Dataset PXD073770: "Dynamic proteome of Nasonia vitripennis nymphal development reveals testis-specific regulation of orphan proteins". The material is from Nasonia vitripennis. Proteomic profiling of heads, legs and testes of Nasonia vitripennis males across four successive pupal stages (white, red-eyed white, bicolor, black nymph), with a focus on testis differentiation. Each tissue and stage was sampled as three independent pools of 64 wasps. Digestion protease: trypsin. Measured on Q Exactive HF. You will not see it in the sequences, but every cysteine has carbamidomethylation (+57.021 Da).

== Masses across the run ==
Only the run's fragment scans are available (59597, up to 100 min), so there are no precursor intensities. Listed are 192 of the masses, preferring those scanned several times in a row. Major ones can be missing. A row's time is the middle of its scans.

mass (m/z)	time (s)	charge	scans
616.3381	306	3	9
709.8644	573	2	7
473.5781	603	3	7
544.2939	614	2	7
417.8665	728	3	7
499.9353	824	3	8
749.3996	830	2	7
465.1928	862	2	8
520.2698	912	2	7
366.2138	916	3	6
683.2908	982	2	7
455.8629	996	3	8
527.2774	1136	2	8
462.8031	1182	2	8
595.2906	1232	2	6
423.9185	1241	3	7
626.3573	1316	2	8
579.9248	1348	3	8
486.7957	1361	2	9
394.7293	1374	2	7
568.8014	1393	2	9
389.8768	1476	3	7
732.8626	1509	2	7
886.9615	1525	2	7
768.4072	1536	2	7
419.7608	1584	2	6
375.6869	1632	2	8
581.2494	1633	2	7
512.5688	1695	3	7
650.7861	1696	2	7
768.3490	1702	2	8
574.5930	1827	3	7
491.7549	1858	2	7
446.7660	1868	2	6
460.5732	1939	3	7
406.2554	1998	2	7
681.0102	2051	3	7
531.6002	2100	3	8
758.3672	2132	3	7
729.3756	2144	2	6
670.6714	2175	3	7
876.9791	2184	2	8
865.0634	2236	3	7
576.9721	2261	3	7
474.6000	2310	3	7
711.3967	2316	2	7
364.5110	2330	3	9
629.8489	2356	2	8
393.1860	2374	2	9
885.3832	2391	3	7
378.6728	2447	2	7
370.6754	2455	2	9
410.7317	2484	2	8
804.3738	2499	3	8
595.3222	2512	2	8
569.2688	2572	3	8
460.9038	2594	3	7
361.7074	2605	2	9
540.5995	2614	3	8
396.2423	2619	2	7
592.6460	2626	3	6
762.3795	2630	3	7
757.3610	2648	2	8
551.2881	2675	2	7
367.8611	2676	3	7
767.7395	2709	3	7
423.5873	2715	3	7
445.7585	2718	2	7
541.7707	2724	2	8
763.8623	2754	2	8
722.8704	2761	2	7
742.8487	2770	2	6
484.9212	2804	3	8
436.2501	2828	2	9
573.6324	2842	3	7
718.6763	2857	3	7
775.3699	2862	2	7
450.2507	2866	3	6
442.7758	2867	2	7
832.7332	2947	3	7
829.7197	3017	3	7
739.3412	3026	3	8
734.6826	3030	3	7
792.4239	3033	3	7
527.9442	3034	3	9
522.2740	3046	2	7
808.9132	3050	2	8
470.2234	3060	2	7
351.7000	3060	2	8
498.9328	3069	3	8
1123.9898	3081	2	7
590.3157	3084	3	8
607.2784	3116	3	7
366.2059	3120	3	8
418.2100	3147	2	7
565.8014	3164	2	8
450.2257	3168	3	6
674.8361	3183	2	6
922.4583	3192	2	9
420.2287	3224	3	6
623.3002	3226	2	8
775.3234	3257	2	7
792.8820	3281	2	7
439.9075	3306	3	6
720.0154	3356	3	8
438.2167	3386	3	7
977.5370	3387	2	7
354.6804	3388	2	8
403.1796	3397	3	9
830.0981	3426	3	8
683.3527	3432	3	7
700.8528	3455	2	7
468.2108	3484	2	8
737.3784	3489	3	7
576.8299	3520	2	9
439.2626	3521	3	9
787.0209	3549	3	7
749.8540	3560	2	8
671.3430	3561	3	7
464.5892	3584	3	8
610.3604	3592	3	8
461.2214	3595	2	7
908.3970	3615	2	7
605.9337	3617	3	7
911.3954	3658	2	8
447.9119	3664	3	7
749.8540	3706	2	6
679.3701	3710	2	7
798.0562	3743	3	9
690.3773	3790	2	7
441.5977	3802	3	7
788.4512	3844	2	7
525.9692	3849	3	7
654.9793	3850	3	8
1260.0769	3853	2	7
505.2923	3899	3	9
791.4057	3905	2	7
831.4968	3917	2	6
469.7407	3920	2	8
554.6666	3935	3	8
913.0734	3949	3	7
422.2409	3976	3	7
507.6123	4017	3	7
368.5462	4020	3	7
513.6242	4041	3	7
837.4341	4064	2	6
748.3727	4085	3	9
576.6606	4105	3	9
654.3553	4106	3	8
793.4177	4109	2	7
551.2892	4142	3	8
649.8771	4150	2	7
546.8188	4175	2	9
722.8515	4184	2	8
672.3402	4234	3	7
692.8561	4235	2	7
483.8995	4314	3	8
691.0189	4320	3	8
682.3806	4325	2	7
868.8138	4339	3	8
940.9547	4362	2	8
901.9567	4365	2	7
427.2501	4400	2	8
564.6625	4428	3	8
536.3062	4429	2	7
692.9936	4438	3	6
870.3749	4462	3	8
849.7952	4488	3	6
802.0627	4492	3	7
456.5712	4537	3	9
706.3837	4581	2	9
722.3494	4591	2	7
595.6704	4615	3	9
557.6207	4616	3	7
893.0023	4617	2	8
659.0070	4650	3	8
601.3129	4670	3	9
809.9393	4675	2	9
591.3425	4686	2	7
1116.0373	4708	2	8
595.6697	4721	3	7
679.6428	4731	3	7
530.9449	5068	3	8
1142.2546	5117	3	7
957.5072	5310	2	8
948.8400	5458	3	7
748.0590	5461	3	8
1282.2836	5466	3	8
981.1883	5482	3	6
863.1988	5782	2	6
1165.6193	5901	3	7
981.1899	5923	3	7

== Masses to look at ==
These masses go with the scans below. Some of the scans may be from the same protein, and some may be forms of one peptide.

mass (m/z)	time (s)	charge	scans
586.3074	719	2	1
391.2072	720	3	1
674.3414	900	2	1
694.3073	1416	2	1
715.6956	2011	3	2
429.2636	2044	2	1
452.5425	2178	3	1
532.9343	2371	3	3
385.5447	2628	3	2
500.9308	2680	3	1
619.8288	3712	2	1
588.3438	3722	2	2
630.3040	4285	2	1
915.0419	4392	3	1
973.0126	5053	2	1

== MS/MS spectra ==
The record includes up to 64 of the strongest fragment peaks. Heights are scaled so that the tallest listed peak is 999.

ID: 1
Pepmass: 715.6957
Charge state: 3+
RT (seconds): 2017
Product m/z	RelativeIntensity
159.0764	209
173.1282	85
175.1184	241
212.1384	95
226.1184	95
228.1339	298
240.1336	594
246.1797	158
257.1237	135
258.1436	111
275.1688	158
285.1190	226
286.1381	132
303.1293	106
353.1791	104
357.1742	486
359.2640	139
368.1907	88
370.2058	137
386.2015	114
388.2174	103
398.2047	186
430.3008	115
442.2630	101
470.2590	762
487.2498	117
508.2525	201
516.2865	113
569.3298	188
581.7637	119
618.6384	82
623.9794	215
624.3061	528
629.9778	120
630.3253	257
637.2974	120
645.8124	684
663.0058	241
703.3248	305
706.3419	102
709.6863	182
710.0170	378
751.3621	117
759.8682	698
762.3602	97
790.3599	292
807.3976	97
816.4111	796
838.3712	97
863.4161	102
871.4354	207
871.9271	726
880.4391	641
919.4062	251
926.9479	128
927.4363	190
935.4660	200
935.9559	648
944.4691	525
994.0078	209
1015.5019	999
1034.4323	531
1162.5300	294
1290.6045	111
Marked peaks:
y1: 175.1184
y4: 516.2865
y5: 630.3253
y6: 790.3599
y7: 919.4062
y8: 1034.4323
y9: 1162.5300
y9(2+): 581.7637
y10: 1290.6045
y10(2+): 645.8124
y11(2+): 703.3248
y12(2+): 759.8682
y13(2+): 816.4111
y14(2+): 880.4391
y15(2+): 944.4691
y15(3+): 629.9778
y16(2+): 994.0078
y16(3+): 663.0058
b2: 159.0764
b3: 258.1436
b4: 386.2015
y10-17(2+): 637.2974
y12-17(2+): 751.3621
y13-18(2+): 807.3976
y14-18(2+): 871.4354
y14-17(2+): 871.9271
y15-18(2+): 935.4660
y15-17(2+): 935.9559
b3-18: 240.1336
b4-18: 368.1907
b15-18(2+): 863.4161
b16-18(2+): 927.4363
parent-18(3+): 709.6863
parent-17(3+): 710.0170
internal VQ: 228.1339
internal QQ: 257.1237
internal QQL: 370.2058
internal QLLD: 470.2590
internal DKKD: 487.2498
Candidates:
- GTVQQLLDKKDECNNQVR - confident
Protein: ATP-binding cassette sub-family E member 1 (100124231, A0A7M7H9Z0)

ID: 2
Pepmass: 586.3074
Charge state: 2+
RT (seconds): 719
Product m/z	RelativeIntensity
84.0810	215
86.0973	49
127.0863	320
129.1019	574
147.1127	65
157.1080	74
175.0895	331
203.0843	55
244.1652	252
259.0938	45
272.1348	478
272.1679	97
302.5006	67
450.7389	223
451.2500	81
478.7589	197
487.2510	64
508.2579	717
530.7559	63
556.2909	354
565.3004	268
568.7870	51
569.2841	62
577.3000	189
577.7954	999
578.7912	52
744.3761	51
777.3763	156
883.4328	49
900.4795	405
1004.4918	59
Marked peaks:
y2: 272.1679
y7: 900.4795
y7(2+): 450.7389
y8(2+): 508.2579
b2: 272.1348
y1-18: 157.1080
b7-17: 883.4328
parent-18(2+): 577.3000
parent-17(2+): 577.7954
Candidates:
- RDPNNFRPR - probable
Protein: ATP-binding cassette sub-family E member 1 (100124231, A0A7M7H9Z0)

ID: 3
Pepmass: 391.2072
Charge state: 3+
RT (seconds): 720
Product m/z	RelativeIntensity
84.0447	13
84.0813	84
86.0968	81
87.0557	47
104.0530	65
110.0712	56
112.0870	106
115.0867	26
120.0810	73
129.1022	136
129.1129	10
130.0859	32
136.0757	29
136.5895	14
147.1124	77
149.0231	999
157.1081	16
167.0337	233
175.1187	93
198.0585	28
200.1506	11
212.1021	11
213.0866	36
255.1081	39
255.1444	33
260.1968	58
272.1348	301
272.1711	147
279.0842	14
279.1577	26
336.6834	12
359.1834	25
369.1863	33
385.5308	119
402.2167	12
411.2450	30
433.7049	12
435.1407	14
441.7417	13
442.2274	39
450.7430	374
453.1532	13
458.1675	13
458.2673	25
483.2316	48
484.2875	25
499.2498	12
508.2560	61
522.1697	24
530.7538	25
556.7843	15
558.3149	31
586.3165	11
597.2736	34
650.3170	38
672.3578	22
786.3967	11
Same neutral mass as scan 2, at another charge and at about the same time. The peaks in common include scan 2's b2, y2, y7(2+) and y8(2+).
Marked peaks:
y1: 175.1187
y2: 272.1711
y2(2+): 136.5895
y6(2+): 402.2167
y7(2+): 450.7430
y8(2+): 508.2560
b2: 272.1348
b3: 369.1863
b4: 483.2316
b5: 597.2736
b8(2+): 499.2498
y1-18: 157.1081
y2-17: 255.1444
y3-17: 411.2450
y4-17: 558.3149
y5-17: 672.3578
y5-17(2+): 336.6834
y6-17: 786.3967
y7-17(2+): 442.2274
b2-17: 255.1081
a1: 129.1129
parent-17(3+): 385.5308
imm. N: 87.0557
imm. R-17: 112.0870
imm. F: 120.0810
Candidates:
- RDPNNFRPR - confident
Protein: ATP-binding cassette sub-family E member 1 (100124231, A0A7M7H9Z0)

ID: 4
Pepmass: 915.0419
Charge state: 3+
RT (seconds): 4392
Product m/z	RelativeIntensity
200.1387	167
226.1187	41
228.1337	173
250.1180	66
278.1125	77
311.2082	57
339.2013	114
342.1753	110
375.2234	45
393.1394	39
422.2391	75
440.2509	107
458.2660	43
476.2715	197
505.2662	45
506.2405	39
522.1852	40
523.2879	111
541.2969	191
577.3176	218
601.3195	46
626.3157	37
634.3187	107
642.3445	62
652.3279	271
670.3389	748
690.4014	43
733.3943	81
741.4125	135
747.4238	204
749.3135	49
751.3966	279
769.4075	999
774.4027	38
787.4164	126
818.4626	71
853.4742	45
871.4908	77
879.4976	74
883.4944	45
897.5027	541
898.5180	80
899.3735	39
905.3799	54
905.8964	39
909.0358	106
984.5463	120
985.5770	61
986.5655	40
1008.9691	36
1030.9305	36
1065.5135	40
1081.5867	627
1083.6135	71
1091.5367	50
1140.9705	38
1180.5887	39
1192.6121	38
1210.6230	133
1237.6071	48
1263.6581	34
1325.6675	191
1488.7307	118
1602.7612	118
Marked peaks: -
Candidates: unassigned
Some peaks fit a peptide that may have been co-isolated: NINYDEPPLEEELVR (2+, m/z 915.45): b2 228.1337, b3 342.1753, b6 749.3135, y6 774.4027, y9 1081.5867, y12 1488.7307, y13 1602.7612

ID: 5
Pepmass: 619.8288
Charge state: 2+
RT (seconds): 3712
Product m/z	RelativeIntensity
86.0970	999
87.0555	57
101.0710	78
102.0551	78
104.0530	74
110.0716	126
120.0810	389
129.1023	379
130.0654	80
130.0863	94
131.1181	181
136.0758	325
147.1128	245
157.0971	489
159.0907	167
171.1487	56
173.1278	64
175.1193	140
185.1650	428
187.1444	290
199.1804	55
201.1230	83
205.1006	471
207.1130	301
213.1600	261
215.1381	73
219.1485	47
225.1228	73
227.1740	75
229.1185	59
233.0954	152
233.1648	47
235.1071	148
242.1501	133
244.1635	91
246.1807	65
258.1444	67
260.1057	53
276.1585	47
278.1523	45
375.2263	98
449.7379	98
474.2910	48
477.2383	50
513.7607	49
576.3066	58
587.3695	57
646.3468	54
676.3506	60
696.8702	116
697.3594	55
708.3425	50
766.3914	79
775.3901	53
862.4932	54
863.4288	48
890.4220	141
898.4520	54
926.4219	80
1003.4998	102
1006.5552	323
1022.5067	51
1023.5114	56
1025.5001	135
Marked peaks:
y1: 147.1128
y2: 276.1585
y3: 375.2263
y4: 474.2910
y5: 587.3695
y7: 862.4932
y9: 1006.5552
b2: 233.0954
y1-18: 129.1023
y1-17: 130.0863
y2-18: 258.1444
a2: 205.1006
imm. L/I: 86.0970
imm. Q: 101.0710
imm. E: 102.0551
imm. M: 104.0530
imm. F: 120.0810
Candidates:
- TMGSFQLVVEK - confident
Protein: ATP-binding cassette sub-family E member 1 (100124231, A0A7M7H9Z0)

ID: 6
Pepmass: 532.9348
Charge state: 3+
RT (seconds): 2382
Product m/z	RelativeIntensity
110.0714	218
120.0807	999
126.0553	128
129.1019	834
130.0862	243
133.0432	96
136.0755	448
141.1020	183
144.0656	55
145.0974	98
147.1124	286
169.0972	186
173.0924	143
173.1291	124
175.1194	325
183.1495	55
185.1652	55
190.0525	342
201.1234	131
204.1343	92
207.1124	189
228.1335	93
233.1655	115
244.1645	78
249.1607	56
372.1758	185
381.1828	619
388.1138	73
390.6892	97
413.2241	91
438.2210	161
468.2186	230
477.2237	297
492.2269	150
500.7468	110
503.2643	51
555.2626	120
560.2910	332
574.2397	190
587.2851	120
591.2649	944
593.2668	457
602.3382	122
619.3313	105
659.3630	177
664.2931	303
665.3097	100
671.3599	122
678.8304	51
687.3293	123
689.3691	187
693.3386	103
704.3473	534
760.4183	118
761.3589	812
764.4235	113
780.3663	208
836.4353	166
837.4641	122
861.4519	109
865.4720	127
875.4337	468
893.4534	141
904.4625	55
Marked peaks:
y1: 175.1194
y4: 477.2237
y5: 591.2649
y6: 704.3473
y8: 904.4625
b2: 173.0924
b4: 381.1828
b5: 468.2186
b7: 693.3386
b8: 780.3663
b8(2+): 390.6892
b9: 893.4534
y5-17: 574.2397
y6-17: 687.3293
b9-18: 875.4337
b9-18(2+): 438.2210
a2: 145.0974
imm. H: 110.0714
Candidates:
- TAAHSPQSLLNGMNR - confident
Protein: ATP-binding cassette sub-family E member 1 (100124231, A0A7M7H9Z0)
Probably co-isolated: M[Oxidation]KLNVSFPATGCQK (3+, m/z 532.93): y1 147.1124, y4 492.2269, b4 503.2643, b6 689.3691, y7 761.3589, b7 836.4353

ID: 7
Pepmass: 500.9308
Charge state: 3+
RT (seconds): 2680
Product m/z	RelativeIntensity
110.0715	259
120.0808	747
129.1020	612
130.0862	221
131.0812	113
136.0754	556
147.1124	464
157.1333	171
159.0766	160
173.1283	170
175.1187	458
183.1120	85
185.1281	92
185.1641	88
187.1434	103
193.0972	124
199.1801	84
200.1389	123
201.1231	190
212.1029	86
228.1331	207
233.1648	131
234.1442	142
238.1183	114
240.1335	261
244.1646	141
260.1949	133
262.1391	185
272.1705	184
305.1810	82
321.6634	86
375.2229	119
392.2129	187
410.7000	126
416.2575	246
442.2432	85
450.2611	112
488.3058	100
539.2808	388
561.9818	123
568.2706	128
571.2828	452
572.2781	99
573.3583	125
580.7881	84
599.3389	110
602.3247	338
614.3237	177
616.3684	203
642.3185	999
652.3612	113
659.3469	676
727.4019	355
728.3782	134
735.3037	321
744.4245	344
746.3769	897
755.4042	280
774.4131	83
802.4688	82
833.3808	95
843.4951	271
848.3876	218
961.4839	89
Marked peaks:
y1: 175.1187
y3: 416.2575
y5: 602.3247
y6: 659.3469
y7: 746.3769
b4: 442.2432
b5: 571.2828
b6: 642.3185
b6(2+): 321.6634
b7: 755.4042
a6: 614.3237
Candidates:
- DRGIEALSGGELQR - confident
Protein: ATP-binding cassette sub-family E member 1 (100124231, A0A7M7H9Z0)

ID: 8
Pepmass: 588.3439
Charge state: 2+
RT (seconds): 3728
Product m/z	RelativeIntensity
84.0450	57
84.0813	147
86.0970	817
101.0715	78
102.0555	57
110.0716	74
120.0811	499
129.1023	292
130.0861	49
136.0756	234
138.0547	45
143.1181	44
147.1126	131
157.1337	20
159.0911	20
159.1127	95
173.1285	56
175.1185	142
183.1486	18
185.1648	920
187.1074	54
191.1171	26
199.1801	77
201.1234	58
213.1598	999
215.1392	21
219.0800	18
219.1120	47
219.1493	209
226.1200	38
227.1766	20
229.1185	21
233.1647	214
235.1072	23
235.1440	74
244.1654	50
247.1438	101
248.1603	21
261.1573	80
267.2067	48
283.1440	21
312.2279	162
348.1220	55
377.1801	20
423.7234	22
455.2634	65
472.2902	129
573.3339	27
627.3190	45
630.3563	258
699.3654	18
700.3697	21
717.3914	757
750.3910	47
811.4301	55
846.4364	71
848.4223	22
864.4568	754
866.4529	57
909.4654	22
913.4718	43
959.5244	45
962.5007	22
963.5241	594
Marked peaks:
y1: 175.1185
y4: 472.2902
y5: 573.3339
y6: 630.3563
y7: 717.3914
y8: 864.4568
y9: 963.5241
b2: 213.1598
b3: 312.2279
y4-17: 455.2634
y8-18(2+): 423.7234
a2: 185.1648
internal SL-28: 173.1285
internal SL: 201.1234
internal VF-28: 219.1493
internal FS: 235.1072
internal VF: 247.1438
imm. L/I: 86.0970
imm. F: 120.0811
Candidates:
- VIVFSGTPSLR - confident
Protein: ATP-binding cassette sub-family E member 1 (100124231, A0A7M7H9Z0)

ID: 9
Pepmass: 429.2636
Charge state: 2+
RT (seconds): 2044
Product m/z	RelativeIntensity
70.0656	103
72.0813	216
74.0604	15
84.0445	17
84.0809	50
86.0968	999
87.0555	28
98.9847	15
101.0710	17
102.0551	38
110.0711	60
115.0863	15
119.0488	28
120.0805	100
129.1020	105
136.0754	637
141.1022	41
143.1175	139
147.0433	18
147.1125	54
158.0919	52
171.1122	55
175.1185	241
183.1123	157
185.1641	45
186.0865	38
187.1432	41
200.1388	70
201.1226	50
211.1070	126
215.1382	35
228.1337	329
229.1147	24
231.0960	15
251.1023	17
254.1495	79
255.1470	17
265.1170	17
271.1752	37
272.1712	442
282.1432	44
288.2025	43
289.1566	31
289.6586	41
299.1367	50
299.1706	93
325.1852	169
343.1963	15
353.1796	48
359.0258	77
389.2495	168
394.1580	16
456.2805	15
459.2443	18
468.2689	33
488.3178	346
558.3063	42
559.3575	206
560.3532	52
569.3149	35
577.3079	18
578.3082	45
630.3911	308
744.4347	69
Marked peaks:
y1: 175.1185
y2: 288.2025
y3: 389.2495
y4: 488.3178
y5: 559.3575
y6: 630.3911
y7: 744.4347
b2: 228.1337
b3: 299.1706
y1-17: 158.0919
b2-17: 211.1070
b3-17: 282.1432
b4-17: 353.1796
a2: 200.1388
a3: 271.1752
internal AV-28: 143.1175
internal AV: 171.1122
internal VT-18: 183.1123
internal NA: 186.0865
internal TI-28: 187.1432
internal VT: 201.1226
internal TI: 215.1382
internal AAVT: 343.1963
imm. V: 72.0813
imm. T: 74.0604
imm. L/I: 86.0968
imm. N: 87.0555
Candidates:
- LNAAVTIR - confident
Protein: ATP-binding cassette sub-family E member 1 (100124231, A0A7M7H9Z0)

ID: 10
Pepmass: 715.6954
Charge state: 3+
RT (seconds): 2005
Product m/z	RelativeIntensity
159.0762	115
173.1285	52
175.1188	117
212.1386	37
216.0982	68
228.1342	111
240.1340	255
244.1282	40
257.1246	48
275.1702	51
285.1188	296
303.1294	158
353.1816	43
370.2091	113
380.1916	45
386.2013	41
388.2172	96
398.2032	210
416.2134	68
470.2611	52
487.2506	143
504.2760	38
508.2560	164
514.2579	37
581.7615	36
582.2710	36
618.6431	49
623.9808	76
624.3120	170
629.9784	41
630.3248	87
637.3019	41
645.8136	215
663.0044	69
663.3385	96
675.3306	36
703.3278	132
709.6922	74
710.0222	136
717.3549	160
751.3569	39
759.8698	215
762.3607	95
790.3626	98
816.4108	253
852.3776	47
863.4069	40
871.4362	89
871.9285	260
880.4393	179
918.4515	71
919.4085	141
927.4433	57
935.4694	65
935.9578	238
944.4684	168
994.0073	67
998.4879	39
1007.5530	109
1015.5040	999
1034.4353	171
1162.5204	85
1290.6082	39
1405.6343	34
Same precursor as scan 1 and at about the same time. The peaks in common include that scan's y11(2+), y12(2+), y13(2+), y14(2+), y15(2+), y15(3+), y16(2+) and y16(3+).
Marked peaks:
y1: 175.1188
y5: 630.3248
y6: 790.3626
y7: 919.4085
y8: 1034.4353
y9: 1162.5204
y9(2+): 581.7615
y10: 1290.6082
y10(2+): 645.8136
y11: 1405.6343
y11(2+): 703.3278
y12(2+): 759.8698
y13(2+): 816.4108
y14(2+): 880.4393
y15(2+): 944.4684
y15(3+): 629.9784
y16(2+): 994.0073
y16(3+): 663.0044
b2: 159.0762
b4: 386.2013
b5: 514.2579
y10-17(2+): 637.3019
y12-17(2+): 751.3569
y14-18(2+): 871.4362
y14-17(2+): 871.9285
y15-18(2+): 935.4694
y15-17(2+): 935.9578
b3-18: 240.1340
b15-18(2+): 863.4069
b16-18(2+): 927.4433
parent-18(3+): 709.6922
parent-17(3+): 710.0222
internal VQ: 228.1342
internal DK: 244.1282
internal QQ: 257.1246
internal QQL: 370.2091
internal QLLD: 470.2611
internal DKKD: 487.2506
y16(3+) M+1: 663.3385
Candidates:
- GTVQQLLDKKDECNNQVR - confident
Protein: ATP-binding cassette sub-family E member 1 (100124231, A0A7M7H9Z0)

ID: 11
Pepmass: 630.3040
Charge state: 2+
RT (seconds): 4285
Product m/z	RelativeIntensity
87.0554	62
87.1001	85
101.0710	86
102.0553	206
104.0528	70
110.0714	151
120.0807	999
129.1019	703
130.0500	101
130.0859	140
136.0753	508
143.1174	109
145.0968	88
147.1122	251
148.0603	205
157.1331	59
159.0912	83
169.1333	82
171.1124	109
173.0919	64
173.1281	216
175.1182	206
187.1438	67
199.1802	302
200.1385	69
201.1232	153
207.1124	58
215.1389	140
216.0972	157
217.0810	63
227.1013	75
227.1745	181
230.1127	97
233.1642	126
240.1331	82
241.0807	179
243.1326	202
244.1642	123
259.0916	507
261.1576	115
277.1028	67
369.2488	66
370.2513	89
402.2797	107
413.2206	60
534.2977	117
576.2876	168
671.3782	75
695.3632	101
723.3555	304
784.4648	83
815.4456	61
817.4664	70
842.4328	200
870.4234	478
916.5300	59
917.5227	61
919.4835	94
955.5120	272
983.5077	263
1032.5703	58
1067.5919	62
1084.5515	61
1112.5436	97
Marked peaks:
y1: 148.0603
y2: 277.1028
b4: 413.2206
b5: 576.2876
b6: 723.3555
b7: 870.4234
b8: 983.5077
b9: 1112.5436
y1-18: 130.0500
y2-18: 259.0916
a6: 695.3632
a7: 842.4328
a8: 955.5120
a9: 1084.5515
imm. Q: 101.0710
imm. E: 102.0553
imm. F: 120.0807
imm. Y: 136.0753
Candidates:
- RAGQYFFLEE - confident
Protein: ATP-binding cassette sub-family E member 1 (100124231, A0A7M7H9Z0)

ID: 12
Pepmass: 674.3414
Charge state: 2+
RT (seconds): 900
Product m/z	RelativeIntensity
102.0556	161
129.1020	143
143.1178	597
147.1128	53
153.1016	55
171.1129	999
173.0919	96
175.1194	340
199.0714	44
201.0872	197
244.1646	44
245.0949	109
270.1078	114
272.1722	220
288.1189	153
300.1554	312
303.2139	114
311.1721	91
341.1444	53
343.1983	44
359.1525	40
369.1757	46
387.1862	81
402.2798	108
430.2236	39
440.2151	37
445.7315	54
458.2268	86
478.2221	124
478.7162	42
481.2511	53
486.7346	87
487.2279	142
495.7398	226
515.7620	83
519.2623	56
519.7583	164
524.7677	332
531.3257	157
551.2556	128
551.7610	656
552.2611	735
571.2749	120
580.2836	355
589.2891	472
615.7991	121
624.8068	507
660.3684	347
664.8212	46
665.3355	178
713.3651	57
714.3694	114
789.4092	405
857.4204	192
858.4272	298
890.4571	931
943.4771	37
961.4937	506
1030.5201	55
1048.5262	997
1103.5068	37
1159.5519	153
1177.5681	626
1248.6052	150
Marked peaks:
y1: 175.1194
y2: 303.2139
y3: 402.2798
y4: 531.3257
y5: 660.3684
y6: 789.4092
y7: 890.4571
y7(2+): 445.7315
y8: 961.4937
y8(2+): 481.2511
y9: 1048.5262
y9(2+): 524.7677
y10: 1177.5681
y10(2+): 589.2891
y11: 1248.6052
y11(2+): 624.8068
b2: 171.1129
b3: 300.1554
b4: 387.1862
b5: 458.2268
y8-18: 943.4771
y9-18: 1030.5201
y9-18(2+): 515.7620
y10-18: 1159.5519
y10-18(2+): 580.2836
y11-18(2+): 615.7991
b2-18: 153.1016
b4-18: 369.1757
b5-18: 440.2151
a2: 143.1178
parent-18(2+): 665.3355
internal AT: 173.0919
internal AE: 201.0872
internal AES-18: 270.1078
internal AES: 288.1189
imm. E: 102.0556
Candidates:
- VAESATEEEVKR - confident
Protein: ATP-binding cassette sub-family E member 1 (100124231, A0A7M7H9Z0)

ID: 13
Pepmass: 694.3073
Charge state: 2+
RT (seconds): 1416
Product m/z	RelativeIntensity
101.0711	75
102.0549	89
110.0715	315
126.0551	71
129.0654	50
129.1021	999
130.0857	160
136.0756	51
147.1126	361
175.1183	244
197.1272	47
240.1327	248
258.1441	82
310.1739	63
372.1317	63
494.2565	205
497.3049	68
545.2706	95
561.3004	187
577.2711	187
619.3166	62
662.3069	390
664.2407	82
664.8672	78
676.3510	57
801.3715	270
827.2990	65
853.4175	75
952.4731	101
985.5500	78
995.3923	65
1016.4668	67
Marked peaks:
y1: 147.1126
y5: 561.3004
y7: 853.4175
y8: 1016.4668
y9(2+): 577.2711
b3: 372.1317
b5: 664.2407
b6: 827.2990
b8: 995.3923
y1-18: 129.1021
y1-17: 130.0857
y5-64: 497.3049
y8-64: 952.4731
y9-64(2+): 545.2706
parent-64(2+): 662.3069
imm. E: 102.0549
imm. H: 110.0715
imm. Y: 136.0756
Candidates:
- M[Oxidation]SHYEYPAM[Oxidation]VK - confident
Protein: ATP-binding cassette sub-family E member 1 (100124231, A0A7M7H9Z0)

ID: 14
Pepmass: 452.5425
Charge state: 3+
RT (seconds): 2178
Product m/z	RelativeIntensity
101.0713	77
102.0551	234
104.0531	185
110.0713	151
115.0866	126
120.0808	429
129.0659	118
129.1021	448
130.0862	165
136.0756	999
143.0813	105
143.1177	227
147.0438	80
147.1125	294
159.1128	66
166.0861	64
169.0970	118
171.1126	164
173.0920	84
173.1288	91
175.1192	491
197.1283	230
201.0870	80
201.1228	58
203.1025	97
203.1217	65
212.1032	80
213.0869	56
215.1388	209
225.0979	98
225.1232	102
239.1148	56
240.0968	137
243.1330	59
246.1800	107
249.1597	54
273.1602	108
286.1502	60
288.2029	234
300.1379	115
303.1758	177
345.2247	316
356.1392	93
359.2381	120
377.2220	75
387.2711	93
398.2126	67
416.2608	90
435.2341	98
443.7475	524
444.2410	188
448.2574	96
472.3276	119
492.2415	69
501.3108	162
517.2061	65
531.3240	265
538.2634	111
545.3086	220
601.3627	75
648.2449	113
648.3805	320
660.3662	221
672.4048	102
Marked peaks:
y1: 147.1125
y2: 246.1800
y3: 377.2220
y4: 448.2574
y5: 545.3086
y5(2+): 273.1602
b3: 356.1392
b5: 648.2449
y1-18: 129.1021
y1-17: 130.0862
internal PAM: 300.1379
internal SHYE: 517.2061
imm. E: 102.0551
imm. M: 104.0531
imm. H: 110.0713
imm. Y: 136.0756
Candidates:
- MSHYEYPAMVK - confident
Protein: ATP-binding cassette sub-family E member 1 (100124231, A0A7M7H9Z0)

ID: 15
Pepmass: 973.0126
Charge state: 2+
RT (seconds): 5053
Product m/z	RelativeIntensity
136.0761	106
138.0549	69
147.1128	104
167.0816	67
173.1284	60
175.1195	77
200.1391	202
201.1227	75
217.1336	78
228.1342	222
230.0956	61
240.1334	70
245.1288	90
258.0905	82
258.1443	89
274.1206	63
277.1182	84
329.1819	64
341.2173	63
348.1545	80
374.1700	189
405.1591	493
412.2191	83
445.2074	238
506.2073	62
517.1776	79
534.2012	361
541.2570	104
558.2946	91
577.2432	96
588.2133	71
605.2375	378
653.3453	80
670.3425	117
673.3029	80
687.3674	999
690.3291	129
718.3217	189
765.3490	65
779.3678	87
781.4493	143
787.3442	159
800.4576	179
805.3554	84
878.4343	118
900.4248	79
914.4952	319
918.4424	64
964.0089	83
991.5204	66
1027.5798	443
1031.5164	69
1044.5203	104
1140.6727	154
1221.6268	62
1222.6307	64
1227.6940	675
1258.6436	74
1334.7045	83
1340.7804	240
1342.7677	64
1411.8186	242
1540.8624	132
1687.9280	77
Marked peaks:
y1: 147.1128
y6: 687.3674
y7: 800.4576
y8: 914.4952
y9: 1027.5798
y10: 1140.6727
y11: 1227.6940
y12: 1340.7804
y13: 1411.8186
y14: 1540.8624
y15: 1687.9280
b2: 258.0905
b3: 405.1591
b4: 534.2012
b5: 605.2375
b6: 718.3217
b7: 805.3554
b8: 918.4424
b9: 1031.5164
b11: 1258.6436
y2-18: 258.1443
y6-17: 670.3425
b7-18: 787.3442
b8-18: 900.4248
a2: 230.0956
a4: 506.2073
a5: 577.2432
a6: 690.3291
parent-18(2+): 964.0089
internal IS-28: 173.1284
internal IN-28: 200.1391
internal IS: 201.1227
internal PF-28: 217.1336
internal IN: 228.1342
internal PF: 245.1288
internal FE: 277.1182
internal IIN: 341.2173
internal FEA: 348.1545
internal PFE: 374.1700
internal NLPS: 412.2191
internal PFEA: 445.2074
internal PFEAI: 558.2946
Candidates:
- CPFEAISIINLPSNLEK - confident
Protein: ATP-binding cassette sub-family E member 1 (100124231, A0A7M7H9Z0)

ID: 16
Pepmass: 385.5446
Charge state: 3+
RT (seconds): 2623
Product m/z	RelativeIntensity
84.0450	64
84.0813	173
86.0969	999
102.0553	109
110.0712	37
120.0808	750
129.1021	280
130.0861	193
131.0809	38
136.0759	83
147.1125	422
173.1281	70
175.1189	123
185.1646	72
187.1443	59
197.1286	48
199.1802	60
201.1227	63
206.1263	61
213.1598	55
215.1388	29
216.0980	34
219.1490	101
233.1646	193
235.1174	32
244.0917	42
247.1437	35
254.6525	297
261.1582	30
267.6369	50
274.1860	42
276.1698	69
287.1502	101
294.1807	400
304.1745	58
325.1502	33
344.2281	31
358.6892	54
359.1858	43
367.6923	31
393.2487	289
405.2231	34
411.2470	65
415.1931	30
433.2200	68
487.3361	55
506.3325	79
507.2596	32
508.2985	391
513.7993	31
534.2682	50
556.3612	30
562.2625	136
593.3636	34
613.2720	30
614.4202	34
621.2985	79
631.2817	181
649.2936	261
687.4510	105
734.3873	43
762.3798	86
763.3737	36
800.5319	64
Marked peaks:
y1: 147.1125
y2: 294.1807
y3: 393.2487
y3(2+): 197.1286
y4: 506.3325
y5: 593.3636
b2: 304.1745
b3: 433.2200
b4: 562.2625
b5: 649.2936
b5(2+): 325.1502
b6: 762.3798
y1-18: 129.1021
y1-17: 130.0861
y2-18: 276.1698
b2-17: 287.1502
b5-18: 631.2817
a3: 405.2231
a4: 534.2682
a5: 621.2985
a6: 734.3873
internal SL-28: 173.1281
internal LV-28: 185.1646
internal SL: 201.1227
internal LV: 213.1598
internal VF-28: 219.1490
internal VF: 247.1437
internal REE: 415.1931
imm. E-18: 84.0450
imm. K-17: 84.0813
imm. L/I: 86.0969
imm. E: 102.0553
imm. F: 120.0808
Candidates:
- FREESLVFK - confident
Protein: ATP-binding cassette sub-family E member 1 (100124231, A0A7M7H9Z0)

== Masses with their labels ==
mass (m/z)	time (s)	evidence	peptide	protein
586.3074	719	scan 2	RDPNNFRPR	ATP-binding cassette sub-family E member 1 (A0A7M7H9Z0)
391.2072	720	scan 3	RDPNNFRPR	ATP-binding cassette sub-family E member 1 (A0A7M7H9Z0)
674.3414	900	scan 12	VAESATEEEVKR	ATP-binding cassette sub-family E member 1 (A0A7M7H9Z0)
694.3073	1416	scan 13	M[Oxidation]SHYEYPAM[Oxidation]VK	ATP-binding cassette sub-family E member 1 (A0A7M7H9Z0)
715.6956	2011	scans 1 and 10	GTVQQLLDKKDECNNQVR	ATP-binding cassette sub-family E member 1 (A0A7M7H9Z0)
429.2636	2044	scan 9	LNAAVTIR	ATP-binding cassette sub-family E member 1 (A0A7M7H9Z0)
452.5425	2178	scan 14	MSHYEYPAMVK	ATP-binding cassette sub-family E member 1 (A0A7M7H9Z0)
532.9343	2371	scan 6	TAAHSPQSLLNGMNR	ATP-binding cassette sub-family E member 1 (A0A7M7H9Z0)
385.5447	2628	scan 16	FREESLVFK	ATP-binding cassette sub-family E member 1 (A0A7M7H9Z0)
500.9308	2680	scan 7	DRGIEALSGGELQR	ATP-binding cassette sub-family E member 1 (A0A7M7H9Z0)
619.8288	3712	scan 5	TMGSFQLVVEK	ATP-binding cassette sub-family E member 1 (A0A7M7H9Z0)
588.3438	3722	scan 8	VIVFSGTPSLR	ATP-binding cassette sub-family E member 1 (A0A7M7H9Z0)
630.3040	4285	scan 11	RAGQYFFLEE	ATP-binding cassette sub-family E member 1 (A0A7M7H9Z0)
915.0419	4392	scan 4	unknown	-
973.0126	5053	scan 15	CPFEAISIINLPSNLEK	ATP-binding cassette sub-family E member 1 (A0A7M7H9Z0)

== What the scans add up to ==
- Scans 1, 2, 3, 5, 6, 7, 8, 9, 10, 11, 12, 13, 14, 15 and 16: 12 peptides of ATP-binding cassette sub-family E member 1 (100124231, A0A7M7H9Z0). These scans cover residues 73-89, 190-207, 219-232, 261-268, 332-374, 541-566, 577-585 and 599-608 of its 608 residues.